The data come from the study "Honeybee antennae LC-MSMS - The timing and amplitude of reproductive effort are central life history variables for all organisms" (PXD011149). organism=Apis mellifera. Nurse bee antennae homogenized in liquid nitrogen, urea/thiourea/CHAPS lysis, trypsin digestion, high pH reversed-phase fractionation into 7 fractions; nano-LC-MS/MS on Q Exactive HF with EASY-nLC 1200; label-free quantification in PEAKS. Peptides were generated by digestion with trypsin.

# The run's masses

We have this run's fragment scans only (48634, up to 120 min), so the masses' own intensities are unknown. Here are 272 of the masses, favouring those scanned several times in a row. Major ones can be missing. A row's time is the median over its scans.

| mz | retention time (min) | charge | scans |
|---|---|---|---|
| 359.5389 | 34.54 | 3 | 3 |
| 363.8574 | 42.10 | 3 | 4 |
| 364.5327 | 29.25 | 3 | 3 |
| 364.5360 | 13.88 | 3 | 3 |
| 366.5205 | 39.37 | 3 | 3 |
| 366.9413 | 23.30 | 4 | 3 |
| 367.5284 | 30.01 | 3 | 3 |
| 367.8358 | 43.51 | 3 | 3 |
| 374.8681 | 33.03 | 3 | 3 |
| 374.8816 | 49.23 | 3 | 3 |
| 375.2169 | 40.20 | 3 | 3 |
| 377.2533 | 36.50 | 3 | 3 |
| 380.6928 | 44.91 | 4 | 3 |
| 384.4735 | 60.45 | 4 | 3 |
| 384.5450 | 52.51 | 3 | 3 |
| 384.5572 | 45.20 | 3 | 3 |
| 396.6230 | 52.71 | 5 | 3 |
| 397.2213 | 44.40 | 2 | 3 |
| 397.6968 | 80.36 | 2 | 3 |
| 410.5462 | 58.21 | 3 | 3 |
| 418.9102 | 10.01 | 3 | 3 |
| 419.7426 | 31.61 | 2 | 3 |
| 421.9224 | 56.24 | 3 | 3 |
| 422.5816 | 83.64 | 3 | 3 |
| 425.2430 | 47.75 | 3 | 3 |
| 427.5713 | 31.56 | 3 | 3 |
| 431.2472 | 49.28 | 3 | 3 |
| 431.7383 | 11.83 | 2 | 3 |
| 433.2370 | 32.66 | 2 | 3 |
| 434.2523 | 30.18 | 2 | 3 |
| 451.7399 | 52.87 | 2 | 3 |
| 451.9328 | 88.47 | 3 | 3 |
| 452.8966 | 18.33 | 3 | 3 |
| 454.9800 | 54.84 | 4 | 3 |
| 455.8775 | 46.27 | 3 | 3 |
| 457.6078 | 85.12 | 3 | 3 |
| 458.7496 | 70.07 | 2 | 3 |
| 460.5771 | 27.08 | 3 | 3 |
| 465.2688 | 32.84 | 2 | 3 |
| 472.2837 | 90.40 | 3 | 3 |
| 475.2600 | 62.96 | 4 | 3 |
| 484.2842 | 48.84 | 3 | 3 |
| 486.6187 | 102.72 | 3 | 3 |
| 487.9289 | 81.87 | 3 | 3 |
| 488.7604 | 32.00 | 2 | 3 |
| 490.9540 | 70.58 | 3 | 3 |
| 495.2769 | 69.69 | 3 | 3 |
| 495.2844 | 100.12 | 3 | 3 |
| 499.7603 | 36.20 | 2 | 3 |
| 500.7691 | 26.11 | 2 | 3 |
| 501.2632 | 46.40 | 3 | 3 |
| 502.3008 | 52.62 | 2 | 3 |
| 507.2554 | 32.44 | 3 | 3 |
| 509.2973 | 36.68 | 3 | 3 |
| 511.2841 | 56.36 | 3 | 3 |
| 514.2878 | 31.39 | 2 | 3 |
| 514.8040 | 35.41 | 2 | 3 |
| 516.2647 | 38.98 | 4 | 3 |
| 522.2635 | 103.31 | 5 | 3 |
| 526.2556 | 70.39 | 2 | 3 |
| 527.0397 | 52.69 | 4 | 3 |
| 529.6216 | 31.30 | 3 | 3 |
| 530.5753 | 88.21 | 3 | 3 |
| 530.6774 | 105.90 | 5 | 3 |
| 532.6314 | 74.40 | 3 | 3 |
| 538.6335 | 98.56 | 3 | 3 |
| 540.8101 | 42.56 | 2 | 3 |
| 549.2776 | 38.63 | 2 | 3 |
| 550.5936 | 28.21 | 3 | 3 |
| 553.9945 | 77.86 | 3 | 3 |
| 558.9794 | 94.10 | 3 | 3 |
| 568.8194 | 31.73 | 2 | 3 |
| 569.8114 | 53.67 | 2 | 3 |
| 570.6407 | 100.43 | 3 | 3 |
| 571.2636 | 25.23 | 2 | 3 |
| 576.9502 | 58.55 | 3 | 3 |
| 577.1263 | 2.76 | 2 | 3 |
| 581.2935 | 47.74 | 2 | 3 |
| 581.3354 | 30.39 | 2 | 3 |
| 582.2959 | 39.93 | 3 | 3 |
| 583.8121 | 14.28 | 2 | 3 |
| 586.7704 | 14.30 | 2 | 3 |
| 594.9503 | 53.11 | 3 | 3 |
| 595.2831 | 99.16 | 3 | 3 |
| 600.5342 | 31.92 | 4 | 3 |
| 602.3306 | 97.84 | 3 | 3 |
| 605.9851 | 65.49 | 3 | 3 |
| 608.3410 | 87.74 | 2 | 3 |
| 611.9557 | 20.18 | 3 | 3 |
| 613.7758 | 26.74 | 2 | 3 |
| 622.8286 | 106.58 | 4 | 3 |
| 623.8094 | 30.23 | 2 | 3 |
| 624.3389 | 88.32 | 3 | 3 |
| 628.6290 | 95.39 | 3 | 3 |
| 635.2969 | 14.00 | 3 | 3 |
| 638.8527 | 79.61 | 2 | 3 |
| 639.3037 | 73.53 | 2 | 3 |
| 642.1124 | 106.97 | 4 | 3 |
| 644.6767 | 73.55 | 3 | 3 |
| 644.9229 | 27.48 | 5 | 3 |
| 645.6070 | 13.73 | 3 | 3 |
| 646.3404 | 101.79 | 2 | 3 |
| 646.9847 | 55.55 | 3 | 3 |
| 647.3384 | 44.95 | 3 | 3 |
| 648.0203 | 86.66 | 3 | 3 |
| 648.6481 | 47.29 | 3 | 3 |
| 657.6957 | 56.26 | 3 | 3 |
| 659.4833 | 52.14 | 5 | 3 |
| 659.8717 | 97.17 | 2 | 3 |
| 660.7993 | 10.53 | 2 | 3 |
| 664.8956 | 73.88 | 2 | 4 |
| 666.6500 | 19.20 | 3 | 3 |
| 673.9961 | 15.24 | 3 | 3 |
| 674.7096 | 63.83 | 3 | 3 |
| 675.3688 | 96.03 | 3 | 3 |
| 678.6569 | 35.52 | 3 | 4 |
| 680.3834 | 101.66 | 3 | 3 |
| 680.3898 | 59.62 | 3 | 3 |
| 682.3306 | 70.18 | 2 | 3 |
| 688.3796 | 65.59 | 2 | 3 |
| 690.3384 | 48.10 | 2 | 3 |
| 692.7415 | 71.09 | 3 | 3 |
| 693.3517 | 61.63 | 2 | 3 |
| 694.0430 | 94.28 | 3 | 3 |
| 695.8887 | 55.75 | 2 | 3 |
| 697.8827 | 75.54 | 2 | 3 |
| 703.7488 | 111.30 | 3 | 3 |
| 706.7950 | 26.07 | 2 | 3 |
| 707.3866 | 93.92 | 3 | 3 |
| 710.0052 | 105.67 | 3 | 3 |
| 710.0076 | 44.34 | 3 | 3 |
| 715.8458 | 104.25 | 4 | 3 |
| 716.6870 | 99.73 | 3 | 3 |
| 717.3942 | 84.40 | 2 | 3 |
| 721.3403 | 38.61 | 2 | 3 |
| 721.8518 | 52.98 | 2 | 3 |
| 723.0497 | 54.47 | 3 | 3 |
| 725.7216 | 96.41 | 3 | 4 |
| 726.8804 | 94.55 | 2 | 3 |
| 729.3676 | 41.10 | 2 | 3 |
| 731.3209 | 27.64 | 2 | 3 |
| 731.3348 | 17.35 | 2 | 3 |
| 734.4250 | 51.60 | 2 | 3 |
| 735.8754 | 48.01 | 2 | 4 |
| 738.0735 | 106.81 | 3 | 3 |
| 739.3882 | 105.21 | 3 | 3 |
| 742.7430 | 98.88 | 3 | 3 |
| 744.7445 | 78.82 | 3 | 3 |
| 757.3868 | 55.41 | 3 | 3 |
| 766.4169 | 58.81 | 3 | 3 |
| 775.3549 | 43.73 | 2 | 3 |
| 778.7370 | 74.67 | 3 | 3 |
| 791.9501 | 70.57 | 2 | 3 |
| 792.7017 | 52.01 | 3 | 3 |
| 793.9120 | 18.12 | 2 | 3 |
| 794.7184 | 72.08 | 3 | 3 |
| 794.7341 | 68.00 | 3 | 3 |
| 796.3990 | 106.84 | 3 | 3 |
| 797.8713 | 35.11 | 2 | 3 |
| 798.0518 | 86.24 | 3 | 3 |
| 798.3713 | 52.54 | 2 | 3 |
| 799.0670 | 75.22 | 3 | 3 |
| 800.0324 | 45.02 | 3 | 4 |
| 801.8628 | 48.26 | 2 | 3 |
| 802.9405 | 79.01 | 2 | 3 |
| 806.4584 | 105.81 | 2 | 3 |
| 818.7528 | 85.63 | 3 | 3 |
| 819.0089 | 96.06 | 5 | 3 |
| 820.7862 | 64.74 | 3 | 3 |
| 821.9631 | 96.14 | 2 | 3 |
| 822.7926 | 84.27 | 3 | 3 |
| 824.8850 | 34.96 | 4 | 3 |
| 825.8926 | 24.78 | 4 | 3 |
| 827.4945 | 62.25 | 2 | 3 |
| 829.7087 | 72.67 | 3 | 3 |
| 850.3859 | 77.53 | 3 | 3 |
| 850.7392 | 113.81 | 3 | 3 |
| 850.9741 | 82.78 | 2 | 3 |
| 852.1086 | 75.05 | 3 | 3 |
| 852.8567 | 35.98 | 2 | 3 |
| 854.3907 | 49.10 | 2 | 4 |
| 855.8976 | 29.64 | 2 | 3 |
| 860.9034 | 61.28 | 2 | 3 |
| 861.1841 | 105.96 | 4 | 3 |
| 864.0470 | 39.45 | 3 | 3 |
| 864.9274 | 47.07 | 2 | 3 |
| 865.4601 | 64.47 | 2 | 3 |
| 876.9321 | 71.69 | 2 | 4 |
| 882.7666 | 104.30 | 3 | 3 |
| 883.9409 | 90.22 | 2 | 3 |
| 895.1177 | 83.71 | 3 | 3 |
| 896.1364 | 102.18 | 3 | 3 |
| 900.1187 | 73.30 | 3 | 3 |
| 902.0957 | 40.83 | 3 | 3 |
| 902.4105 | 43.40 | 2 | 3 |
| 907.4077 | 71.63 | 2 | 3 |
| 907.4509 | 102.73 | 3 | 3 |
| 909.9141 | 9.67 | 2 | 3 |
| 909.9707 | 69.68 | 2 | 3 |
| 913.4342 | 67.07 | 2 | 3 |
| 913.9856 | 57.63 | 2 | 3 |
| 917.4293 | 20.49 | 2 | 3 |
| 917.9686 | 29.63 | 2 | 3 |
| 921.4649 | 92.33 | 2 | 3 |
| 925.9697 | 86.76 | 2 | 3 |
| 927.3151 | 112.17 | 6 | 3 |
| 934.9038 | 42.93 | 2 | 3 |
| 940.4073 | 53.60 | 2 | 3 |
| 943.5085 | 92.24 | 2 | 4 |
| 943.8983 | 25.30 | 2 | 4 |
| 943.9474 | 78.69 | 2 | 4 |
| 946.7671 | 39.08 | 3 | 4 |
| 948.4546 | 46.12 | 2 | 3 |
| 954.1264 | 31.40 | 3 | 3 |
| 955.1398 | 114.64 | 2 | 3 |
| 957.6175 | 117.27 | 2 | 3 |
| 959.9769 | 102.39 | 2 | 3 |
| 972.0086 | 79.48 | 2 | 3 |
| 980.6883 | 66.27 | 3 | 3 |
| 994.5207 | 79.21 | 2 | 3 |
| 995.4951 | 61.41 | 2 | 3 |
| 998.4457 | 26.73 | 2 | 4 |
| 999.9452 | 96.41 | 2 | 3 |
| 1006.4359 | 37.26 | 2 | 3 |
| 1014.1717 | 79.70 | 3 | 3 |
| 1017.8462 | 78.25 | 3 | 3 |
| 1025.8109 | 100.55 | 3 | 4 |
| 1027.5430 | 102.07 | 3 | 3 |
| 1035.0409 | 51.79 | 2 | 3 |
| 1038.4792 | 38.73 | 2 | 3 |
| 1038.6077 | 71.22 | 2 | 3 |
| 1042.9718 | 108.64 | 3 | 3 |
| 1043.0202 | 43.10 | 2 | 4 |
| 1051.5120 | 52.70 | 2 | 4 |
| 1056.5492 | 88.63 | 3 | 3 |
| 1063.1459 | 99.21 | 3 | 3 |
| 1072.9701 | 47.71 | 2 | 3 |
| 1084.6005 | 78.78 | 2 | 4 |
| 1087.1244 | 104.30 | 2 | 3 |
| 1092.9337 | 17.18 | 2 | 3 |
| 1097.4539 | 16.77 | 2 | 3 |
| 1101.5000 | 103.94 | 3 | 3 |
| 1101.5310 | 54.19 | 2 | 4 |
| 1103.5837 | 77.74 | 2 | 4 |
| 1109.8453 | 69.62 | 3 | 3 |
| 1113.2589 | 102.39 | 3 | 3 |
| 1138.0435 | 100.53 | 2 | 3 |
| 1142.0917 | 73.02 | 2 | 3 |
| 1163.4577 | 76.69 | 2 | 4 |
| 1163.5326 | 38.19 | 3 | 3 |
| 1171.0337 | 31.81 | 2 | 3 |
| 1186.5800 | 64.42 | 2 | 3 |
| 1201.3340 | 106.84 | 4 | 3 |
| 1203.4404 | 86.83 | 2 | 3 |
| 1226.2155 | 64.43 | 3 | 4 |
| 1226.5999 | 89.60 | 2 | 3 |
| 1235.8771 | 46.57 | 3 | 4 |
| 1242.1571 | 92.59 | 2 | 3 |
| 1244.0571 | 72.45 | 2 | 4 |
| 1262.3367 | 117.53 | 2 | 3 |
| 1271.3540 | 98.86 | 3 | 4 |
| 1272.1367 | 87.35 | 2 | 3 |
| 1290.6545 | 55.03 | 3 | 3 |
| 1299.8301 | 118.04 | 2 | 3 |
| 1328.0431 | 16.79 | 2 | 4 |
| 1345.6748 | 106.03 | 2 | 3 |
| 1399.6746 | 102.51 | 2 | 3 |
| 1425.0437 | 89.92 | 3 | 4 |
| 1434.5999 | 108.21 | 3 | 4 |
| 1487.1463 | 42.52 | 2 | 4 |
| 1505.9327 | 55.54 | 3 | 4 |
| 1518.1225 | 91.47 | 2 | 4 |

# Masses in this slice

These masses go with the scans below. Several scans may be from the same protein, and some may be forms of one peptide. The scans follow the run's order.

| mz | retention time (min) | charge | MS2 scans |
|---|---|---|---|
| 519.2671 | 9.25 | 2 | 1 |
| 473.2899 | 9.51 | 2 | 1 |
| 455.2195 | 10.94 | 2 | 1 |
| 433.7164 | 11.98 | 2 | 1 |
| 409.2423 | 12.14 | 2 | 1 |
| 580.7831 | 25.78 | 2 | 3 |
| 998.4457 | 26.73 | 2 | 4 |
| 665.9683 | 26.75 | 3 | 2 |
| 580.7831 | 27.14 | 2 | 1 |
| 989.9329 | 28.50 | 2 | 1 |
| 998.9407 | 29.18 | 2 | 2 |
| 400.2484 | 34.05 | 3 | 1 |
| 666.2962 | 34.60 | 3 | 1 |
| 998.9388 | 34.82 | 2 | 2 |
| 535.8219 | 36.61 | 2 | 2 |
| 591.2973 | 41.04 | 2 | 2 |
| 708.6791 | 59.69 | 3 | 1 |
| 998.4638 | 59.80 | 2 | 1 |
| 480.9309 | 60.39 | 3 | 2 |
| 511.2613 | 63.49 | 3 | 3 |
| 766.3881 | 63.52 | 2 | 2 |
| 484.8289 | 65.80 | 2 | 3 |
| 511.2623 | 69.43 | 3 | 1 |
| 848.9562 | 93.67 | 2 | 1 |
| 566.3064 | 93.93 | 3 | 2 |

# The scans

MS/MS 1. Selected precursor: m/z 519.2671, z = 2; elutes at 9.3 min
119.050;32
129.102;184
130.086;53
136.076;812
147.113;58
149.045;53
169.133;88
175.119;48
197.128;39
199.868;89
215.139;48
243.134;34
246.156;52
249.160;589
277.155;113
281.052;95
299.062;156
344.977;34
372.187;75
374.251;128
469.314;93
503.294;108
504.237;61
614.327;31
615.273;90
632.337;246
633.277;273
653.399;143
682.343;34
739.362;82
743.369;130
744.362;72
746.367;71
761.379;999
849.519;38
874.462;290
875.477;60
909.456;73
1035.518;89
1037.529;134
Ranked matches:
1. YLEEEARK, probability 0.99
Source protein: Cytochrome P450 6k1 (552418, A0A7M7R984)
Fragment matches: 147.113 (y1) | 374.251 (y3) | 503.294 (y4) | 632.337 (y5) | 761.379 (y6) | 874.462 (y7) | 277.155 (b2) | 129.102 (y1-H2O) | 130.086 (y1-NH3) | 614.327 (y5-H2O) | 743.369 (y6-H2O) | 372.187 (y6-H2O++) | 249.160 (a2) | 1037.529 (parent) | 215.139 (LE-CO internal) | 243.134 (LE internal) | 136.076 (immonium Y)

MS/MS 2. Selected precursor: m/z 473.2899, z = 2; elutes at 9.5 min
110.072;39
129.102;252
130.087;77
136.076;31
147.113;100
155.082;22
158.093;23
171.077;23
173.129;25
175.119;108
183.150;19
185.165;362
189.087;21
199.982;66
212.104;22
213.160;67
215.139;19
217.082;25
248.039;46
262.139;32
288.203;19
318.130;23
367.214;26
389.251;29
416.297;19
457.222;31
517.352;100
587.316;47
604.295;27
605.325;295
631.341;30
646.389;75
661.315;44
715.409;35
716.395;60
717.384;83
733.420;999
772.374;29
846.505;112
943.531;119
Ranked matches:
1. VISETLRK, probability 0.99
Source protein: Cytochrome P450 6k1 (552418, A0A7M7R984)
Fragment matches: 147.113 (y1) | 416.297 (y3) | 646.389 (y5) | 733.420 (y6) | 367.214 (y6++) | 846.505 (y7) | 213.160 (b2) | 129.102 (y1-H2O) | 130.087 (y1-NH3) | 715.409 (y6-H2O) | 716.395 (y6-NH3) | 185.165 (a2) | 189.087 (SE-CO internal) | 215.139 (TL internal) | 217.082 (SE internal) | 318.130 (SET internal)

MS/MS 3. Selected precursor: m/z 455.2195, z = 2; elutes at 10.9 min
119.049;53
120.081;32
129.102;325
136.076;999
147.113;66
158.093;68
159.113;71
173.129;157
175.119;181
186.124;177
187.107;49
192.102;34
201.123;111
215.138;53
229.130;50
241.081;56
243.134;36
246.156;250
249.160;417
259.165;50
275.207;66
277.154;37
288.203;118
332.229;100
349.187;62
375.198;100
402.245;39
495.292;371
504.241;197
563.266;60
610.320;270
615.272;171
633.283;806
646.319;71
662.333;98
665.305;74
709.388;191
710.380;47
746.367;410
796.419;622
Relative to scan 1, the neutral mass is about 128.10 Da lighter. Shared peaks include that scan's b2. Shifted by that mass: that scan's y3 to 246.156 (y2 here), y4 to 375.198 (y3 here), y5 to 504.241 (y4 here), y6 to 633.283 (y5 here), y7 to 746.367 (y6 here).
Ranked matches:
1. YLEEEAR, probability 0.99
Source protein: Cytochrome P450 6k1 (552418, A0A7M7R984)
Fragment matches: 175.119 (y1) | 246.156 (y2) | 375.198 (y3) | 504.241 (y4) | 633.283 (y5) | 746.367 (y6) | 277.154 (b2) | 158.093 (y1-NH3) | 229.130 (y2-NH3) | 615.272 (y5-H2O) | 249.160 (a2) | 215.138 (LE-CO internal) | 243.134 (LE internal) | 136.076 (immonium Y)
Apparently also in the isolation window: LSVDYGKK (2+, m/z 455.26): 147.113 (y1) | 201.123 (b2) | 275.207 (y2) | 332.229 (y3) | 495.292 (y4) | 610.320 (y5) | 709.388 (y6) | 796.419 (y7)

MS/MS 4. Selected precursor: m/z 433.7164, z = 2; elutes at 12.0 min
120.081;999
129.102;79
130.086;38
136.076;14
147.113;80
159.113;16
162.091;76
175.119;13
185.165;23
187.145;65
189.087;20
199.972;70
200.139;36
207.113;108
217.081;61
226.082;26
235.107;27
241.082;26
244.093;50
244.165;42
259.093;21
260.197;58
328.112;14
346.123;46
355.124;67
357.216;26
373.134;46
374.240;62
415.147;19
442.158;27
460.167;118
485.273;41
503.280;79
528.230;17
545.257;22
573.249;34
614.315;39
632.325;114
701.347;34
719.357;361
Ranked matches:
1. FSEENIK, probability 0.99
Source protein: Cytochrome P450 6k1 (552418, A0A7M7R984)
Fragment matches: 147.113 (y1) | 260.197 (y2) | 374.240 (y3) | 503.280 (y4) | 632.325 (y5) | 719.357 (y6) | 235.107 (b2) | 129.102 (y1-H2O) | 130.086 (y1-NH3) | 357.216 (y3-NH3) | 485.273 (y4-H2O) | 614.315 (y5-H2O) | 701.347 (y6-H2O) | 207.113 (a2) | 189.087 (SE-CO internal) | 217.081 (SE internal) | 226.082 (EN-H2O internal) | 241.082 (EE-H2O internal) | 244.093 (EN internal) | 259.093 (EE internal) | 328.112 (SEE-H2O internal) | 346.123 (SEE internal) | 355.124 (EEN-H2O internal) | 373.134 (EEN internal) | 460.167 (SEEN internal) | 120.081 (immonium F)

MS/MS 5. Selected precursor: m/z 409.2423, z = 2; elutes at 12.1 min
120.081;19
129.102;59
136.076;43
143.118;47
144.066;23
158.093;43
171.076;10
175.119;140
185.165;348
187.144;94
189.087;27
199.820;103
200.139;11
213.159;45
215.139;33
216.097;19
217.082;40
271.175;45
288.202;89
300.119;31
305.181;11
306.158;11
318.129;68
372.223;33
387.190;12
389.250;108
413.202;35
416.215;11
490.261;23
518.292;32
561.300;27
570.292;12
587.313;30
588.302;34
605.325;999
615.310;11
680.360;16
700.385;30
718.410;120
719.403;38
Compared with scan 2, this peptide measures about 128.10 Da lighter. The peaks in common include scan 2's b2. Shifted by that mass: scan 2's y3 to 288.202 (y2 here), y5 to 518.292 (y4 here), y6 to 605.325 (y5 here), y7 to 718.410 (y6 here).
Ranked matches:
1. VISETLR, probability 0.99
Source protein: Cytochrome P450 6k1 (552418, A0A7M7R984)
Fragment matches: 175.119 (y1) | 288.202 (y2) | 389.250 (y3) | 518.292 (y4) | 605.325 (y5) | 718.410 (y6) | 213.159 (b2) | 158.093 (y1-NH3) | 271.175 (y2-NH3) | 372.223 (y3-NH3) | 587.313 (y5-H2O) | 588.302 (y5-NH3) | 185.165 (a2) | 187.144 (TL-CO internal) | 189.087 (SE-CO internal) | 215.139 (TL internal) | 217.082 (SE internal) | 300.119 (SET-H2O internal) | 318.129 (SET internal)

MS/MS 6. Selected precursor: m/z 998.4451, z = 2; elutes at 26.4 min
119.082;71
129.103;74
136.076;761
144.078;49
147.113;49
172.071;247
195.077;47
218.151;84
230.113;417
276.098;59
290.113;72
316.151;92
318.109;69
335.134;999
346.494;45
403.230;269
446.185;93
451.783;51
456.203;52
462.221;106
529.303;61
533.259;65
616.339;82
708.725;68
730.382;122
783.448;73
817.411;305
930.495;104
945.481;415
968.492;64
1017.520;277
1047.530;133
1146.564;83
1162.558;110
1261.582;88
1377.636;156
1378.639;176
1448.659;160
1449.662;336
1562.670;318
Ranked matches:
1. NGYVDADDESLSNNVNAAK, probability 0.99
Source protein: Cytochrome P450 6k1 (552418, A0A7M7R984)
Fragment matches: 147.113 (y1) | 218.151 (y2) | 403.230 (y4) | 616.339 (y6) | 730.382 (y7) | 817.411 (y8) | 930.495 (y9) | 1017.520 (y10) | 1146.564 (y11) | 1261.582 (y12) | 1562.670 (y15) | 172.071 (b2) | 335.134 (b3) | 129.103 (y1-H2O) | 318.109 (b3-NH3) | 144.078 (a2) | 136.076 (immonium Y)
Apparently also in the isolation window: TQTDVASEDTPTTLADAEK (2+, m/z 996.97): 230.113 (b2) | 446.185 (b4) | 462.221 (y4) | 533.259 (y5) | 945.481 (y9) | 1377.636 (y13)

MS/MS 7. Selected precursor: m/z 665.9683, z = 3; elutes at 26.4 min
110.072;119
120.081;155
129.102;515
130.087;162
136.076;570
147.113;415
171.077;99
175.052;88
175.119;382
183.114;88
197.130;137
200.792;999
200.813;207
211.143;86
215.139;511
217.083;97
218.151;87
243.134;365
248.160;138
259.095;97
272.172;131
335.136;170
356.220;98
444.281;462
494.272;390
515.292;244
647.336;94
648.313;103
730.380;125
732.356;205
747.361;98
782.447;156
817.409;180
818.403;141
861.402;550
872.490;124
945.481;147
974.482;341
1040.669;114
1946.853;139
The same neutral mass as scan 6, in a different charge state and at about the same time. Recurring here: that scan's b3, y1, y2, y7 and y8.
Ranked matches:
1. NGYVDADDESLSNNVNAAK, probability 0.90
Source protein: Cytochrome P450 6k1 (552418, A0A7M7R984)
Fragment matches: 147.113 (y1) | 218.151 (y2) | 730.380 (y7) | 817.409 (y8) | 335.136 (b3) | 129.102 (y1-H2O) | 130.087 (y1-NH3) | 136.076 (immonium Y)

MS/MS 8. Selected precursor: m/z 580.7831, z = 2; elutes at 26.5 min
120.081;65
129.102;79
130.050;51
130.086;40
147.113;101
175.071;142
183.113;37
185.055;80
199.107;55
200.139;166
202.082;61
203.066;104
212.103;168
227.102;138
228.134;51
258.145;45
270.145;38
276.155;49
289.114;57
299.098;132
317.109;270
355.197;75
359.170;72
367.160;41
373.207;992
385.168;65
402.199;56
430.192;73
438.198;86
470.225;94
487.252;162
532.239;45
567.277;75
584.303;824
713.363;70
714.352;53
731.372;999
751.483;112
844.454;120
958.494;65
Ranked matches:
1. DSNIFPNPEK, probability 0.99
Source protein: Cytochrome P450 6k1 (552418, A0A7M7R984)
Fragment matches: 147.113 (y1) | 276.155 (y2) | 373.207 (y3) | 487.252 (y4) | 584.303 (y5) | 731.372 (y6) | 844.454 (y7) | 958.494 (y8) | 203.066 (b2) | 317.109 (b3) | 430.192 (b4) | 129.102 (y1-H2O) | 130.086 (y1-NH3) | 258.145 (y2-H2O) | 355.197 (y3-H2O) | 470.225 (y4-NH3) | 567.277 (y5-NH3) | 713.363 (y6-H2O) | 714.352 (y6-NH3) | 185.055 (b2-H2O) | 299.098 (b3-H2O) | 175.071 (a2) | 289.114 (a3) | 402.199 (a4) | 199.107 (PE-CO internal) | 200.139 (NI-CO internal) | 202.082 (SN internal) | 212.103 (PN internal) | 227.102 (PE internal) | 228.134 (NI internal) | 359.170 (FPN internal) | 438.198 (PNPE internal) | 120.081 (immonium F)

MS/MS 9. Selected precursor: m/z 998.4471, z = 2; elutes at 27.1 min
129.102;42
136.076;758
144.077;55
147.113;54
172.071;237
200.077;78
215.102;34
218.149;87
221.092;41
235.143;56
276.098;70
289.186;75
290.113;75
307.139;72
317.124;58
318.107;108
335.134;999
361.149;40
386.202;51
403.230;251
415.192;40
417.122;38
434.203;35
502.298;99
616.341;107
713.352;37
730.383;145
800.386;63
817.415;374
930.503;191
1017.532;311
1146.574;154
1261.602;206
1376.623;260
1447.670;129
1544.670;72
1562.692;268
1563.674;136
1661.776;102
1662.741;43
The same neutral mass as scan 7, in a different charge state. Shared peaks include that scan's b3, y1, y2, y7 and y8.
Ranked matches:
1. NGYVDADDESLSNNVNAAK, probability 0.99
Source protein: Cytochrome P450 6k1 (552418, A0A7M7R984)
Fragment matches: 147.113 (y1) | 218.149 (y2) | 289.186 (y3) | 403.230 (y4) | 502.298 (y5) | 616.341 (y6) | 730.383 (y7) | 817.415 (y8) | 930.503 (y9) | 1017.532 (y10) | 1146.574 (y11) | 1261.602 (y12) | 1376.623 (y13) | 1447.670 (y14) | 1562.692 (y15) | 172.071 (b2) | 335.134 (b3) | 434.203 (b4) | 129.102 (y1-H2O) | 386.202 (y4-NH3) | 713.352 (y7-NH3) | 800.386 (y8-NH3) | 1544.670 (y15-H2O) | 317.124 (b3-H2O) | 318.107 (b3-NH3) | 144.077 (a2) | 307.139 (a3) | 215.102 (VD internal) | 221.092 (GY internal) | 415.192 (SNNV internal) | 417.122 (DADD internal) | 136.076 (immonium Y)

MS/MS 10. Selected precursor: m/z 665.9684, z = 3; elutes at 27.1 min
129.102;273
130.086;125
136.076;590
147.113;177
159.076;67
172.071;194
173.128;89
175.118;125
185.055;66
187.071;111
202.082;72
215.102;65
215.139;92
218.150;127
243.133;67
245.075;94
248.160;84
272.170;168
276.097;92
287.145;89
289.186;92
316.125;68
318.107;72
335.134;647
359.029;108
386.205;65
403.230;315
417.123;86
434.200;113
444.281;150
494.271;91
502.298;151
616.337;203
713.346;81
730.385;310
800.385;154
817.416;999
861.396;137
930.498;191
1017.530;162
The same precursor as scan 7. Shared peaks include that scan's b3, y1, y2, y7 and y8.
Ranked matches:
1. NGYVDADDESLSNNVNAAK, probability 0.99
Source protein: Cytochrome P450 6k1 (552418, A0A7M7R984)
Fragment matches: 147.113 (y1) | 218.150 (y2) | 289.186 (y3) | 403.230 (y4) | 502.298 (y5) | 616.337 (y6) | 730.385 (y7) | 817.416 (y8) | 930.498 (y9) | 1017.530 (y10) | 172.071 (b2) | 335.134 (b3) | 434.200 (b4) | 129.102 (y1-H2O) | 130.086 (y1-NH3) | 386.205 (y4-NH3) | 800.385 (y8-NH3) | 318.107 (b3-NH3) | 159.076 (DA-CO internal) | 187.071 (DA internal) | 202.082 (SN internal) | 215.102 (VD internal) | 245.075 (DE internal) | 316.125 (SNN internal) | 417.123 (DADD internal) | 136.076 (immonium Y)

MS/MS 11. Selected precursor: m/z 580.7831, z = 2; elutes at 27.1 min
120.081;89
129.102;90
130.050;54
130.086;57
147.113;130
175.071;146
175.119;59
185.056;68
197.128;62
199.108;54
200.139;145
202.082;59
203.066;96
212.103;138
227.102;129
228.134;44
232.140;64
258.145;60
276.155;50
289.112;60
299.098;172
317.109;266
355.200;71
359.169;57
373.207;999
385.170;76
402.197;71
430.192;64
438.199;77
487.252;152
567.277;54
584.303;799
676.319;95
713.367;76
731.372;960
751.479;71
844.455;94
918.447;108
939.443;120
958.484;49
Same precursor as scan 8. Recurring here: that scan's b4, y1, y2, y3, y4, y5, y6 and y7.
Ranked matches:
1. DSNIFPNPEK, probability 0.99
Source protein: Cytochrome P450 6k1 (552418, A0A7M7R984)
Fragment matches: 147.113 (y1) | 276.155 (y2) | 373.207 (y3) | 487.252 (y4) | 584.303 (y5) | 731.372 (y6) | 844.455 (y7) | 203.066 (b2) | 317.109 (b3) | 430.192 (b4) | 129.102 (y1-H2O) | 130.086 (y1-NH3) | 258.145 (y2-H2O) | 355.200 (y3-H2O) | 567.277 (y5-NH3) | 713.367 (y6-H2O) | 185.056 (b2-H2O) | 299.098 (b3-H2O) | 175.071 (a2) | 289.112 (a3) | 402.197 (a4) | 199.108 (PE-CO internal) | 200.139 (NI-CO internal) | 202.082 (SN internal) | 212.103 (PN internal) | 227.102 (PE internal) | 228.134 (NI internal) | 359.169 (FPN internal) | 438.199 (PNPE internal) | 120.081 (immonium F)

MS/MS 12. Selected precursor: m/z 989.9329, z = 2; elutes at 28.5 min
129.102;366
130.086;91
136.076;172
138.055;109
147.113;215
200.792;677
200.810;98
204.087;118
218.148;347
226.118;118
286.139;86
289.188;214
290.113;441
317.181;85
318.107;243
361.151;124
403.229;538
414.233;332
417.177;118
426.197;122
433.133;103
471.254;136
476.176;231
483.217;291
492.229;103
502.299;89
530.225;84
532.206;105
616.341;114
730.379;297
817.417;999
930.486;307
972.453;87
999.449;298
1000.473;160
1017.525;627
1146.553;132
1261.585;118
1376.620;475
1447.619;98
Relative to scan 6, this peptide measures about 17.02 Da lighter. Recurring here: that scan's y4, y6, y7, y8, y9, y10, y11 and y12. Shifted by that mass: that scan's b3 to 318.107.
Ranked matches:
1. N(-nh3)GYVDADDESLSNNVNAAK, probability 0.70
2. other, probability 0.30
Source protein: Cytochrome P450 6k1 (552418, A0A7M7R984), if the peptide is right
Fragment matches: 147.113 (y1) | 218.148 (y2) | 289.188 (y3) | 403.229 (y4) | 502.299 (y5) | 616.341 (y6) | 730.379 (y7) | 817.417 (y8) | 930.486 (y9) | 1017.525 (y10) | 1146.553 (y11) | 1261.585 (y12) | 1376.620 (y13) | 318.107 (b3) | 417.177 (b4) | 532.206 (b5) | 129.102 (y1-H2O) | 130.086 (y1-NH3) | 290.113 (a3) | 286.139 (VDA internal) | 136.076 (immonium Y)

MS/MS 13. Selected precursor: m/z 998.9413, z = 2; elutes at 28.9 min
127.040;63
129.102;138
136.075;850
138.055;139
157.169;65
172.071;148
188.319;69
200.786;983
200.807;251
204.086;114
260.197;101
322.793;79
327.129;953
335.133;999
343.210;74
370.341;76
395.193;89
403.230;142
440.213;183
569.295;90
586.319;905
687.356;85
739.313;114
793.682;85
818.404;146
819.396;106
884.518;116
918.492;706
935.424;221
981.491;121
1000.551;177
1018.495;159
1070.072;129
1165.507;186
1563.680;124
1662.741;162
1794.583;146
Ranked matches:
1. NGYVDADDESLSN(deam)NVNAAK, probability 0.45
2. NGYVDADDESLSNN(deam)VNAAK, probability 0.40
3. other, probability 0.15
Positional isomers that this scan does not fully resolve.
Source protein: Cytochrome P450 6k1 (552418, A0A7M7R984)
Fragment matches for the leading candidate: 403.230 (y4) | 818.404 (y8) | 1563.680 (y15) | 1662.741 (y16) | 172.071 (b2) | 335.133 (b3) | 129.102 (y1-H2O) | 136.075 (immonium Y)

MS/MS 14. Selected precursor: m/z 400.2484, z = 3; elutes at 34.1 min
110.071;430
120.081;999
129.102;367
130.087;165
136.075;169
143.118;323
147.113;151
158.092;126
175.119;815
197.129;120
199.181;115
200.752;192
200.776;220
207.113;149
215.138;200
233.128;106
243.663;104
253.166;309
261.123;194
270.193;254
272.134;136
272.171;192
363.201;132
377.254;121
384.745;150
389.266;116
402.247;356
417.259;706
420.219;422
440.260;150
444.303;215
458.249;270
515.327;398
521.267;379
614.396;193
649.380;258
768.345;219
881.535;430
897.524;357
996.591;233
Ranked matches:
1. KYPPVVILNR, probability 0.90
Source protein: Cytochrome P450 6k1 (552418, A0A7M7R984)
Fragment matches: 175.119 (y1) | 402.247 (y3) | 515.327 (y4) | 614.396 (y5) | 158.092 (y1-NH3) | 272.134 (y2-NH3) | 136.075 (immonium Y)

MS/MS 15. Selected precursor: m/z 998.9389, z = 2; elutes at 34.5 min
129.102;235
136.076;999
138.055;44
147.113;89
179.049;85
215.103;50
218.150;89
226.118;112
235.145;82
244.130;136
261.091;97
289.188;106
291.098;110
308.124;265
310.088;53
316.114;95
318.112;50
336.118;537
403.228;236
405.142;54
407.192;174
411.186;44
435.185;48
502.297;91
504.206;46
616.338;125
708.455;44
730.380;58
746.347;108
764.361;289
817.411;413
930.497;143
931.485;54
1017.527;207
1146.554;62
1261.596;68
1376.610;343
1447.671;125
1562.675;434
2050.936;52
Against scan 10, the neutral mass is about 0.98 Da heavier. Recurring here: scan 10's y3, y4, y5, y6, y7, y8, y9 and y10. Shifted by that mass: that scan's b3 to 336.118, b4 to 435.185.
Ranked matches:
1. N(deam)GYVDADDESLSNNVNAAK, probability 0.95
Source protein: Cytochrome P450 6k1 (552418, A0A7M7R984)
Fragment matches: 147.113 (y1) | 218.150 (y2) | 289.188 (y3) | 403.228 (y4) | 502.297 (y5) | 616.338 (y6) | 730.380 (y7) | 817.411 (y8) | 930.497 (y9) | 1017.527 (y10) | 1261.596 (y12) | 1376.610 (y13) | 1447.671 (y14) | 1562.675 (y15) | 336.118 (b3) | 435.185 (b4) | 129.102 (y1-H2O) | 318.112 (b3-H2O) | 308.124 (a3) | 407.192 (a4) | 215.103 (VD internal) | 136.076 (immonium Y)

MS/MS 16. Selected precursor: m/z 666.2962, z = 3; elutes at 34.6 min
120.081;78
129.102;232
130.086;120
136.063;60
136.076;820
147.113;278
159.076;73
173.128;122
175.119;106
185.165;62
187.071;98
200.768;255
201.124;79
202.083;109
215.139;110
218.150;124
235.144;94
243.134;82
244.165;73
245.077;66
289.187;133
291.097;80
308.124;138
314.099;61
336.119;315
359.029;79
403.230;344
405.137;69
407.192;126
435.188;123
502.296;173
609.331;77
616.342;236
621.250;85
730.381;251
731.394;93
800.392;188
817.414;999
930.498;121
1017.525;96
The same neutral mass as scan 15, in a different charge state and at about the same time. Recurring here: scan 15's y3, y4, y5, y6, y7, y8, y9 and y10.
Ranked matches:
1. N(deam)GYVDADDESLSNNVNAAK, probability 0.95
Source protein: Cytochrome P450 6k1 (552418, A0A7M7R984)
Fragment matches: 147.113 (y1) | 218.150 (y2) | 289.187 (y3) | 403.230 (y4) | 502.296 (y5) | 616.342 (y6) | 730.381 (y7) | 817.414 (y8) | 930.498 (y9) | 1017.525 (y10) | 336.119 (b3) | 435.188 (b4) | 621.250 (b6) | 129.102 (y1-H2O) | 130.086 (y1-NH3) | 201.124 (y2-NH3) | 800.392 (y8-NH3) | 308.124 (a3) | 407.192 (a4) | 159.076 (DA-CO internal) | 187.071 (DA internal) | 202.083 (SN internal) | 245.077 (DE internal) | 136.076 (immonium Y)

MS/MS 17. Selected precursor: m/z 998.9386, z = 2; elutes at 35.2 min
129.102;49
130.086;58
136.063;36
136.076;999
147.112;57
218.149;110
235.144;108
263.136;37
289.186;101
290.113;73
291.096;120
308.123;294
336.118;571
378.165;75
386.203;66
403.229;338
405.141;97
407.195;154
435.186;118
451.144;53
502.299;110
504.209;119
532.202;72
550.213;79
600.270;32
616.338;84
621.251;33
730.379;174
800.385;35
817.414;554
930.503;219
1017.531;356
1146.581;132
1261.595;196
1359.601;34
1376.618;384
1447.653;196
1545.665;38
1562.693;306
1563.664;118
Same precursor as scan 15. The peaks in common include that scan's y7, y8, y9, y10, y12, y13, y14 and y15.
Ranked matches:
1. N(deam)GYVDADDESLSNNVNAAK, probability 0.98
Source protein: Cytochrome P450 6k1 (552418, A0A7M7R984)
Fragment matches: 147.112 (y1) | 218.149 (y2) | 289.186 (y3) | 403.229 (y4) | 502.299 (y5) | 616.338 (y6) | 730.379 (y7) | 817.414 (y8) | 930.503 (y9) | 1017.531 (y10) | 1146.581 (y11) | 1261.595 (y12) | 1376.618 (y13) | 1447.653 (y14) | 1562.693 (y15) | 336.118 (b3) | 435.186 (b4) | 550.213 (b5) | 621.251 (b6) | 129.102 (y1-H2O) | 130.086 (y1-NH3) | 386.203 (y4-NH3) | 800.385 (y8-NH3) | 1359.601 (y13-NH3) | 1545.665 (y15-NH3) | 532.202 (b5-H2O) | 308.123 (a3) | 235.144 (YV-CO internal) | 263.136 (YV internal) | 378.165 (YVD internal) | 136.076 (immonium Y)

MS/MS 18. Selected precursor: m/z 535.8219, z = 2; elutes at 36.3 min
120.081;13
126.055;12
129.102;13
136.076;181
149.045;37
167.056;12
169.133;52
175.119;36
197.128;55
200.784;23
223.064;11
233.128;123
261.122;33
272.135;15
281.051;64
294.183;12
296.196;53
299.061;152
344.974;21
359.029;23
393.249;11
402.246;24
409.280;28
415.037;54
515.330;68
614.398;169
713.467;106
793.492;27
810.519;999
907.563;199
Against scan 14, the neutral mass is about 128.09 Da lighter. The peaks in common include that scan's y1, y3, y4 and y5.
Ranked matches:
1. YPPVVILNR, probability 0.99
Source protein: Cytochrome P450 6k1 (552418, A0A7M7R984)
Fragment matches: 175.119 (y1) | 402.246 (y3) | 515.330 (y4) | 614.398 (y5) | 713.467 (y6) | 810.519 (y7) | 907.563 (y8) | 261.122 (b2) | 272.135 (y2-NH3) | 793.492 (y7-NH3) | 233.128 (a2) | 169.133 (PV-CO internal) | 197.128 (PV internal) | 294.183 (PPV internal) | 296.196 (PVV internal) | 393.249 (PPVV internal) | 409.280 (PVVI internal) | 136.076 (immonium Y)

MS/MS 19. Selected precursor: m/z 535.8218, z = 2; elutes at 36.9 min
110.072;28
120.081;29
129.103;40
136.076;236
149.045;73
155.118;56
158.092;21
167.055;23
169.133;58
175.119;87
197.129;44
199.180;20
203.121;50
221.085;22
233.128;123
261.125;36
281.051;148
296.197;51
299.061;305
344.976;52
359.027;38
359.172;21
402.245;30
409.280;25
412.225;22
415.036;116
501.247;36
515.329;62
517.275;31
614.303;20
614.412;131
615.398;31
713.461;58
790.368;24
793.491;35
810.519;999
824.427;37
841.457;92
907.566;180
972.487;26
Same precursor as scan 18. The peaks in common include scan 18's b2, y1, y3, y4, y6, y7 and y8.
Ranked matches:
1. YPPVVILNR, probability 0.99
Source protein: Cytochrome P450 6k1 (552418, A0A7M7R984)
Fragment matches: 175.119 (y1) | 402.245 (y3) | 515.329 (y4) | 713.461 (y6) | 810.519 (y7) | 907.566 (y8) | 261.125 (b2) | 158.092 (y1-NH3) | 793.491 (y7-NH3) | 233.128 (a2) | 169.133 (PV-CO internal) | 197.129 (PV internal) | 296.197 (PVV internal) | 409.280 (PVVI internal) | 136.076 (immonium Y)

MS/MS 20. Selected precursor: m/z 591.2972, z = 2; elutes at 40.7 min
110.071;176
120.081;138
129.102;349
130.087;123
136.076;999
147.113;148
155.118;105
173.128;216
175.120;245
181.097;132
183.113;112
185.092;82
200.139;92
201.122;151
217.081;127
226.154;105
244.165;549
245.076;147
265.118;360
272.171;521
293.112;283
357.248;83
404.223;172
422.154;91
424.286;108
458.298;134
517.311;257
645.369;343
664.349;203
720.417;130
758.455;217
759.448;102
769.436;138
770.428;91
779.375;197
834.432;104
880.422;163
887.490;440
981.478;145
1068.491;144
Ranked matches:
1. LSTTDFC(cam)IPK, probability 0.99
Source protein: Cytochrome P450 6k1 (552418, A0A7M7R984)
Fragment matches: 147.113 (y1) | 244.165 (y2) | 357.248 (y3) | 664.349 (y5) | 779.375 (y6) | 880.422 (y7) | 981.478 (y8) | 201.122 (b2) | 129.102 (y1-H2O) | 130.087 (y1-NH3) | 226.154 (y2-H2O) | 183.113 (b2-H2O) | 173.128 (a2) | 120.081 (immonium F)

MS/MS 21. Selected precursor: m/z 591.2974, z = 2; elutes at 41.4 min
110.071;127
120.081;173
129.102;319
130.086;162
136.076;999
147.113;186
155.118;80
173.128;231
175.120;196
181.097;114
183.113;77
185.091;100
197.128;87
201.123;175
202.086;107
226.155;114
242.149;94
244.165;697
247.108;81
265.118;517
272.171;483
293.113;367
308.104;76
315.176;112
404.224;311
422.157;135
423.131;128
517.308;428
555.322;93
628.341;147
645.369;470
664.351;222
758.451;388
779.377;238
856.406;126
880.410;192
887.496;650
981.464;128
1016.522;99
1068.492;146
Same precursor as scan 20. Recurring here: that scan's b2, y1, y2, y5, y6, y7 and y8.
Ranked matches:
1. LSTTDFC(cam)IPK, probability 0.99
Source protein: Cytochrome P450 6k1 (552418, A0A7M7R984)
Fragment matches: 147.113 (y1) | 244.165 (y2) | 664.351 (y5) | 779.377 (y6) | 880.410 (y7) | 981.464 (y8) | 1068.492 (y9) | 201.123 (b2) | 129.102 (y1-H2O) | 130.086 (y1-NH3) | 226.155 (y2-H2O) | 183.113 (b2-H2O) | 173.128 (a2) | 423.131 (DFC(cam) internal) | 120.081 (immonium F)

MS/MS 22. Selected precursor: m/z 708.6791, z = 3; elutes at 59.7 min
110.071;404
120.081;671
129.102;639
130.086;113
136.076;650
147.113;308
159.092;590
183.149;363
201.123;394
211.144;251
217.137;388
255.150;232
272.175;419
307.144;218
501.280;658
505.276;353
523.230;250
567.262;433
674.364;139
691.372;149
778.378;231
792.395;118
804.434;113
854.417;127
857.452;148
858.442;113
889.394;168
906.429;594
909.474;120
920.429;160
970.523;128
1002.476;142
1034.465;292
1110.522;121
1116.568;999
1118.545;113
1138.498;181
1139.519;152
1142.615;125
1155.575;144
Ranked matches:
1. KNGDLTYNALNDMNYLHK, probability 0.90
Source protein: Cytochrome P450 6k1 (552418, A0A7M7R984)
Fragment matches: 147.113 (y1) | 674.364 (y5) | 920.429 (y7) | 1034.465 (y8) | 792.395 (b7) | 906.429 (b8) | 129.102 (y1-H2O) | 130.086 (y1-NH3) | 889.394 (b8-NH3) | 272.175 (a3) | 110.071 (immonium H) | 136.076 (immonium Y)

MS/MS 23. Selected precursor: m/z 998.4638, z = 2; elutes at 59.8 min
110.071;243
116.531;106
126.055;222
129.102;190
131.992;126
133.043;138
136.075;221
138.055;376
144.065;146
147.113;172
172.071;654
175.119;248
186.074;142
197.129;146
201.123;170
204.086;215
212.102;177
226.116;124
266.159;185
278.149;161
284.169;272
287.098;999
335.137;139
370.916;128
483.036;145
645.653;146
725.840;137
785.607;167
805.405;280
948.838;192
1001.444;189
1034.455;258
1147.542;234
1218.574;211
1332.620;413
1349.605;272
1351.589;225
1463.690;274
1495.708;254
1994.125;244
Ranked matches:
1. NGDLTYNALNDMNYLHK, probability 0.99
Source protein: Cytochrome P450 6k1 (552418, A0A7M7R984)
Fragment matches: 147.113 (y1) | 284.169 (y2) | 805.405 (y6) | 1034.455 (y8) | 1147.542 (y9) | 1218.574 (y10) | 1332.620 (y11) | 1495.708 (y12) | 172.071 (b2) | 287.098 (b3) | 129.102 (y1-H2O) | 266.159 (y2-H2O) | 110.071 (immonium H) | 136.075 (immonium Y)

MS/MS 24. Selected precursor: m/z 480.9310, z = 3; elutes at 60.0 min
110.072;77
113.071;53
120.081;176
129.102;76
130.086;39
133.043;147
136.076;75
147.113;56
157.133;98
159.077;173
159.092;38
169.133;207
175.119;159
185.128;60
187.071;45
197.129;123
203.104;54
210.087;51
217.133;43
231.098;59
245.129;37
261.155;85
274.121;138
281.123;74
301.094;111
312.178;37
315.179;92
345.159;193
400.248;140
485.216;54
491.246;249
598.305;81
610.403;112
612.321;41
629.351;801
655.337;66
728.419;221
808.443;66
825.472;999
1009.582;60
Ranked matches:
1. GTC(cam)IAIPVFGLHR, probability 0.99
Source protein: Cytochrome P450 6k1 (552418, A0A7M7R984)
Fragment matches: 175.119 (y1) | 312.178 (y2) | 629.351 (y5) | 315.179 (y5++) | 728.419 (y6) | 825.472 (y7) | 159.077 (b2) | 612.321 (y5-NH3) | 808.443 (y7-NH3) | 301.094 (b3-H2O) | 485.216 (b5-H2O) | 598.305 (b6-H2O) | 157.133 (IA-CO internal) | 169.133 (PV-CO internal) | 185.128 (IA internal) | 197.129 (PV internal) | 274.121 (C(cam)I internal) | 345.159 (C(cam)IA internal) | 110.072 (immonium H) | 120.081 (immonium F) | 133.043 (immonium C(cam))

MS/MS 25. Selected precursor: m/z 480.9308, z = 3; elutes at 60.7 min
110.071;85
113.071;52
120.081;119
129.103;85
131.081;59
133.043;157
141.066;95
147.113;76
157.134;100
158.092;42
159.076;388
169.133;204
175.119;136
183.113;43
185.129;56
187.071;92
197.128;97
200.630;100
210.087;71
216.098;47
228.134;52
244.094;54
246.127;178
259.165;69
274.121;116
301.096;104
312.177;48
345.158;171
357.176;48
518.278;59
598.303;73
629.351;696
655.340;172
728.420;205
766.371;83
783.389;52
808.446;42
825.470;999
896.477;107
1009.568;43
Same precursor as scan 24. The peaks in common include that scan's b2, y1, y2, y5, y6 and y7.
Ranked matches:
1. GTC(cam)IAIPVFGLHR, probability 0.99
Source protein: Cytochrome P450 6k1 (552418, A0A7M7R984)
Fragment matches: 175.119 (y1) | 312.177 (y2) | 629.351 (y5) | 728.420 (y6) | 825.470 (y7) | 159.076 (b2) | 158.092 (y1-NH3) | 808.446 (y7-NH3) | 141.066 (b2-H2O) | 301.096 (b3-H2O) | 598.303 (b6-H2O) | 131.081 (a2) | 157.134 (IA-CO internal) | 169.133 (PV-CO internal) | 185.129 (IA internal) | 197.128 (PV internal) | 246.127 (C(cam)I-CO internal) | 274.121 (C(cam)I internal) | 345.158 (C(cam)IA internal) | 110.071 (immonium H) | 120.081 (immonium F) | 133.043 (immonium C(cam))

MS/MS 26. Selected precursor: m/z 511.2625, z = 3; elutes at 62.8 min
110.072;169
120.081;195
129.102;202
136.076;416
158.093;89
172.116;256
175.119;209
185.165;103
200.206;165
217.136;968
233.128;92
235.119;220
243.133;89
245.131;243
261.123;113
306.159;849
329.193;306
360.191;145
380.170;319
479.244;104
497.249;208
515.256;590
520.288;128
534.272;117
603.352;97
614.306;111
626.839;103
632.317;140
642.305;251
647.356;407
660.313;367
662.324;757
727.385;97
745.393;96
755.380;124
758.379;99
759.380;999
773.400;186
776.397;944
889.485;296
Ranked matches:
1. HPYVYLPFGEGPR, probability 0.99
Source protein: Cytochrome P450 6k1 (552418, A0A7M7R984)
Fragment matches: 175.119 (y1) | 329.193 (y3) | 515.256 (y5) | 662.324 (y6) | 759.380 (y7) | 235.119 (b2) | 497.249 (b4) | 660.313 (b5) | 773.400 (b6) | 158.093 (y1-NH3) | 380.170 (b3-H2O) | 479.244 (b4-H2O) | 642.305 (b5-H2O) | 755.380 (b6-H2O) | 632.317 (a5) | 233.128 (PY-CO internal) | 261.123 (PY internal) | 360.191 (PYV internal) | 110.072 (immonium H) | 120.081 (immonium F) | 136.076 (immonium Y)

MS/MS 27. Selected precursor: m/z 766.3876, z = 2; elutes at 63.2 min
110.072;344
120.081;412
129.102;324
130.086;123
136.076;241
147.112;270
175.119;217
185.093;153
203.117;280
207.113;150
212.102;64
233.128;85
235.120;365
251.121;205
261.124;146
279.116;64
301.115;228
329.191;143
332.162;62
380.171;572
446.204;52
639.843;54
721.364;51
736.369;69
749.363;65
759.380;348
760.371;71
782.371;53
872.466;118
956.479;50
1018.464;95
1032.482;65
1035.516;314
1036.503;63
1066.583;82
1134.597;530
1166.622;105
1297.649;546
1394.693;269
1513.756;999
The same neutral mass as scan 26, at another charge and at about the same time. The peaks in common include that scan's b2, y1, y3 and y7.
Ranked matches:
1. HPYVYLPFGEGPR, probability 0.99
Source protein: Cytochrome P450 6k1 (552418, A0A7M7R984)
Fragment matches: 175.119 (y1) | 329.191 (y3) | 759.380 (y7) | 872.466 (y8) | 1035.516 (y9) | 1134.597 (y10) | 1297.649 (y11) | 1394.693 (y12) | 235.120 (b2) | 380.171 (b3-H2O) | 233.128 (PY-CO internal) | 261.124 (PY internal) | 110.072 (immonium H) | 120.081 (immonium F) | 136.076 (immonium Y)

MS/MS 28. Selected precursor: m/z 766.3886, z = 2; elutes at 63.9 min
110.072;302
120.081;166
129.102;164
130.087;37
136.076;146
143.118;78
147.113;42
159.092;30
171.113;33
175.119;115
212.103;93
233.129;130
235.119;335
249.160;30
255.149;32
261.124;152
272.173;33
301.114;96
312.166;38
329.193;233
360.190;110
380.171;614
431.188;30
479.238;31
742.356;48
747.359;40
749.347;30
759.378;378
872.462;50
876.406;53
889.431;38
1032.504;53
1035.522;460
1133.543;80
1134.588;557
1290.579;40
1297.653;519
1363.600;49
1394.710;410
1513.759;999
The same precursor as scan 27. The peaks in common include scan 27's y1, y3, y7, y8, y9, y10, y11 and y12.
Ranked matches:
1. HPYVYLPFGEGPR, probability 0.99
Source protein: Cytochrome P450 6k1 (552418, A0A7M7R984)
Fragment matches: 175.119 (y1) | 272.173 (y2) | 329.193 (y3) | 759.378 (y7) | 872.462 (y8) | 1035.522 (y9) | 1134.588 (y10) | 1297.653 (y11) | 1394.710 (y12) | 235.119 (b2) | 255.149 (y2-NH3) | 312.166 (y3-NH3) | 742.356 (y7-NH3) | 380.171 (b3-H2O) | 479.238 (b4-H2O) | 233.129 (PY-CO internal) | 261.124 (PY internal) | 360.190 (PYV internal) | 110.072 (immonium H) | 120.081 (immonium F) | 136.076 (immonium Y)

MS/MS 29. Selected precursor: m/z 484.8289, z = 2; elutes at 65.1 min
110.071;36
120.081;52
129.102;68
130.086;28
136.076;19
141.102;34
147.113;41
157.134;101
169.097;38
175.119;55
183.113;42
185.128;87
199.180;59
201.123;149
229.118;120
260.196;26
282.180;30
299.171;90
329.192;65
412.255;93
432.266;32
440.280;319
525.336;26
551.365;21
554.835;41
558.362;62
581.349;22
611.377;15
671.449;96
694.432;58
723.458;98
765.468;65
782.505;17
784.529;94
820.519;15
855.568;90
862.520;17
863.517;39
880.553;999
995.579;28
Ranked matches:
1. IAIINALLK, probability 0.99
Source protein: Cytochrome P450 6k1 (552418, A0A7M7R984)
Fragment matches: 147.113 (y1) | 260.196 (y2) | 558.362 (y5) | 671.449 (y6) | 784.529 (y7) | 855.568 (y8) | 185.128 (b2) | 525.336 (b5) | 129.102 (y1-H2O) | 130.086 (y1-NH3) | 157.134 (a2)

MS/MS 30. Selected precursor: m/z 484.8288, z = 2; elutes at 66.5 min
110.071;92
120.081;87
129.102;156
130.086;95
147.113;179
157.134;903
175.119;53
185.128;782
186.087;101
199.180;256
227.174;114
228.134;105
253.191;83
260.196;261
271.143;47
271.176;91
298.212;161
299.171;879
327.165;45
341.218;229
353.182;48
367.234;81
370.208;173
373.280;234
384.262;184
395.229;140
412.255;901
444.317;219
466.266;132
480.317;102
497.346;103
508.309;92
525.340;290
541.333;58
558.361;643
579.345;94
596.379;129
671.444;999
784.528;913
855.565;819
The same precursor as scan 29. Shared peaks include scan 29's b2, b5, y1, y2, y5, y6, y7 and y8.
Ranked matches:
1. IAIINALLK, probability 0.99
Source protein: Cytochrome P450 6k1 (552418, A0A7M7R984)
Fragment matches: 147.113 (y1) | 260.196 (y2) | 373.280 (y3) | 444.317 (y4) | 558.361 (y5) | 671.444 (y6) | 784.528 (y7) | 855.565 (y8) | 185.128 (b2) | 298.212 (b3) | 525.340 (b5) | 596.379 (b6) | 129.102 (y1-H2O) | 130.086 (y1-NH3) | 541.333 (y5-NH3) | 508.309 (b5-NH3) | 579.345 (b6-NH3) | 157.134 (a2) | 497.346 (a5) | 186.087 (NA internal) | 199.180 (II-CO internal) | 227.174 (II internal) | 228.134 (IN internal) | 299.171 (INA internal) | 341.218 (IIN internal) | 412.255 (AIIN internal)

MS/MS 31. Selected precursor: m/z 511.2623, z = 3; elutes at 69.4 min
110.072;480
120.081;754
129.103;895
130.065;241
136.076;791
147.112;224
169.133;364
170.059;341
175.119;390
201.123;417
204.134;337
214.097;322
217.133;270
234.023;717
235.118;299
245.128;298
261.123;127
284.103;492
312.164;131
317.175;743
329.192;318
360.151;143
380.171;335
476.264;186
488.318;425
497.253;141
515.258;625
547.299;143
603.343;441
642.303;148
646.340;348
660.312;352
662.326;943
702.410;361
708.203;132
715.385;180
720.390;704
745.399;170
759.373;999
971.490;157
Same precursor as scan 26, but 7 min later. Recurring here: scan 26's b2, b4, b5, y1, y3, y5, y6 and y7.
Ranked matches:
1. HPYVYLPFGEGPR, probability 0.99
Source protein: Cytochrome P450 6k1 (552418, A0A7M7R984)
Fragment matches: 175.119 (y1) | 329.192 (y3) | 515.258 (y5) | 662.326 (y6) | 759.373 (y7) | 235.118 (b2) | 497.253 (b4) | 660.312 (b5) | 312.164 (y3-NH3) | 380.171 (b3-H2O) | 642.303 (b5-H2O) | 217.133 (PF-CO internal) | 245.128 (PF internal) | 261.123 (PY internal) | 110.072 (immonium H) | 120.081 (immonium F) | 136.076 (immonium Y)
Apparently also in the isolation window: VPVHNVSVVDLTVR (3+, m/z 511.96): 488.318 (y4) | 547.299 (b5) | 603.343 (y5) | 702.410 (y6)

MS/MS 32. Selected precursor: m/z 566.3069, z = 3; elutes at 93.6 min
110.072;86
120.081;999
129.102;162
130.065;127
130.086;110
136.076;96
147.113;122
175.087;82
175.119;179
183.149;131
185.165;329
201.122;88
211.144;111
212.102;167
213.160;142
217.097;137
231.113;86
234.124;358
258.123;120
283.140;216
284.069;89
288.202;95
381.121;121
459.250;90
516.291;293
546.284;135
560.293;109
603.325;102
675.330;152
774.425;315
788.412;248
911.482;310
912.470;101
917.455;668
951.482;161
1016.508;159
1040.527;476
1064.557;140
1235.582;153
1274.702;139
Ranked matches:
1. QFFPILNEAGNILAK with a sodium ion in place of a proton (+21.982 Da); the site is not settled, probability 0.40
2. other, probability 0.60
Source protein: Cytochrome P450 6k1 (552418, A0A7M7R984), if the peptide is right
Fragment matches: 147.113 (y1) | 951.482 (y9) | 1064.557 (y10) | 1274.702 (y12) | 129.102 (y1-H2O) | 130.086 (y1-NH3) | 201.122 (y2-NH3) | 258.123 (b2-H2O) | 1235.582 (b11-H2O) | 560.293 (parent-H2O+++) | 120.081 (immonium F)

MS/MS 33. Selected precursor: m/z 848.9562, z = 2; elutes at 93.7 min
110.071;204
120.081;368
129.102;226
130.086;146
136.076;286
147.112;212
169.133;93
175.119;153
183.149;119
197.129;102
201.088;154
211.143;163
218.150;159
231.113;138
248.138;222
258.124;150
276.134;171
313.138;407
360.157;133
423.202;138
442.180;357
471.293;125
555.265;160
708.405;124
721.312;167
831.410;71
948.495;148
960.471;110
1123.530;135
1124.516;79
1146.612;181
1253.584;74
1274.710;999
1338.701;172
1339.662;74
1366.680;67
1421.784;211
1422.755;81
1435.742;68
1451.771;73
Ranked matches:
1. QFFPILNEAGNILAK + a sodium ion in place of a proton (+21.982 Da) (site open), probability 0.40
2. other, probability 0.60
Source protein: Cytochrome P450 6k1 (552418, A0A7M7R984), if the peptide is right
Fragment matches: 147.112 (y1) | 218.150 (y2) | 1274.710 (y12) | 1421.784 (y13) | 276.134 (b2) | 423.202 (b3) | 1253.584 (b11) | 1366.680 (b12) | 129.102 (y1-H2O) | 130.086 (y1-NH3) | 258.124 (b2-H2O) | 248.138 (a2) | 183.149 (PI-CO internal) | 211.143 (PI internal) | 471.293 (FPIL internal) | 120.081 (immonium F)

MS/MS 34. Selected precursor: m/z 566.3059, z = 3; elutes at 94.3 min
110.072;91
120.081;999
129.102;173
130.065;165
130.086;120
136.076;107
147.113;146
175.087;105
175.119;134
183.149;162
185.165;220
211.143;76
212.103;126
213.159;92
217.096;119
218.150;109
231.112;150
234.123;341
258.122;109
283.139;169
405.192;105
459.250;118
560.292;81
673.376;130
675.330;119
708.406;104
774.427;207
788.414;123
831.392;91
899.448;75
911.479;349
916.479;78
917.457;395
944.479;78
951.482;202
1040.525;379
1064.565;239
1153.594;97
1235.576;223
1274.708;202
Ranked matches:
1. QFFPILNEAGNILAK with a sodium ion in place of a proton (+21.982 Da); the site is not settled, probability 0.40
2. other, probability 0.60
Source protein: Cytochrome P450 6k1 (552418, A0A7M7R984), if the peptide is right
Fragment matches: 147.113 (y1) | 218.150 (y2) | 951.482 (y9) | 1064.565 (y10) | 1274.708 (y12) | 129.102 (y1-H2O) | 130.086 (y1-NH3) | 258.122 (b2-H2O) | 405.192 (b3-H2O) | 1235.576 (b11-H2O) | 120.081 (immonium F)

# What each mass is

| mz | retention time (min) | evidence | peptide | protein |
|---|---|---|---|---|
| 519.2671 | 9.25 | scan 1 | YLEEEARK | Cytochrome P450 6k1 (A0A7M7R984) |
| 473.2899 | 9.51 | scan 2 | VISETLRK | Cytochrome P450 6k1 (A0A7M7R984) |
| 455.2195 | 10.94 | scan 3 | YLEEEAR | Cytochrome P450 6k1 (A0A7M7R984) |
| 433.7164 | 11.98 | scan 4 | FSEENIK | Cytochrome P450 6k1 (A0A7M7R984) |
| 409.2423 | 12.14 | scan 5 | VISETLR | Cytochrome P450 6k1 (A0A7M7R984) |
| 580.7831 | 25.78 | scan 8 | DSNIFPNPEK | Cytochrome P450 6k1 (A0A7M7R984) |
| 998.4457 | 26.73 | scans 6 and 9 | NGYVDADDESLSNNVNAAK | Cytochrome P450 6k1 (A0A7M7R984) |
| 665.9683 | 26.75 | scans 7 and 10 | NGYVDADDESLSNNVNAAK | Cytochrome P450 6k1 (A0A7M7R984) |
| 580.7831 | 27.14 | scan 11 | DSNIFPNPEK | Cytochrome P450 6k1 (A0A7M7R984) |
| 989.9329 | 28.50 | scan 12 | N(-nh3)GYVDADDESLSNNVNAAK (uncertain) | Cytochrome P450 6k1 (A0A7M7R984), if the peptide is right |
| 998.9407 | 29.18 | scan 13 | NGYVDADDESLSN(deam)NVNAAK (site uncertain) | Cytochrome P450 6k1 (A0A7M7R984) |
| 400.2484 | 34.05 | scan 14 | KYPPVVILNR | Cytochrome P450 6k1 (A0A7M7R984) |
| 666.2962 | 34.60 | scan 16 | N(deam)GYVDADDESLSNNVNAAK | Cytochrome P450 6k1 (A0A7M7R984) |
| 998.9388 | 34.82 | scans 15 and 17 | N(deam)GYVDADDESLSNNVNAAK | Cytochrome P450 6k1 (A0A7M7R984) |
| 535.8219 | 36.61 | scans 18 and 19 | YPPVVILNR | Cytochrome P450 6k1 (A0A7M7R984) |
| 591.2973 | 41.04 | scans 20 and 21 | LSTTDFC(cam)IPK | Cytochrome P450 6k1 (A0A7M7R984) |
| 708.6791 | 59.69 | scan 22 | KNGDLTYNALNDMNYLHK | Cytochrome P450 6k1 (A0A7M7R984) |
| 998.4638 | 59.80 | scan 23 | NGDLTYNALNDMNYLHK | Cytochrome P450 6k1 (A0A7M7R984) |
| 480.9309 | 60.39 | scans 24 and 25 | GTC(cam)IAIPVFGLHR | Cytochrome P450 6k1 (A0A7M7R984) |
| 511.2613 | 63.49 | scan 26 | HPYVYLPFGEGPR | Cytochrome P450 6k1 (A0A7M7R984) |
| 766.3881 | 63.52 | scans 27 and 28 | HPYVYLPFGEGPR | Cytochrome P450 6k1 (A0A7M7R984) |
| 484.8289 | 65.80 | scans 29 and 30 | IAIINALLK | Cytochrome P450 6k1 (A0A7M7R984) |
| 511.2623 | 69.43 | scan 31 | HPYVYLPFGEGPR | Cytochrome P450 6k1 (A0A7M7R984) |
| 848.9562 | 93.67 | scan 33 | QFFPILNEAGNILAK and a sodium ion in place of a proton (+21.982 Da), position not fixed by the fragments (only a guess) | Cytochrome P450 6k1 (A0A7M7R984), if the peptide is right |
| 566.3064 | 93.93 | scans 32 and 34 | QFFPILNEAGNILAK, carrying a sodium ion in place of a proton (+21.982 Da) at an undetermined site (only a guess) | Cytochrome P450 6k1 (A0A7M7R984), if the peptide is right |

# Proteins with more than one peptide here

- Scans 1, 2, 3, 4, 5, 6, 7, 8, 9, 10, 11, 13, 14, 15, 16, 17, 18, 19, 20, 21, 22, 23, 24, 25, 26, 27, 28, 29, 30 and 31: 15 peptides of Cytochrome P450 6k1 (552418, A0A7M7R984). These scans cover residues 166-173, 282-300, 354-388, 396-428, 434-440, 443-455 and 469-477 of its 512 residues. Scans 12, 32, 33 and 34 may belong here too.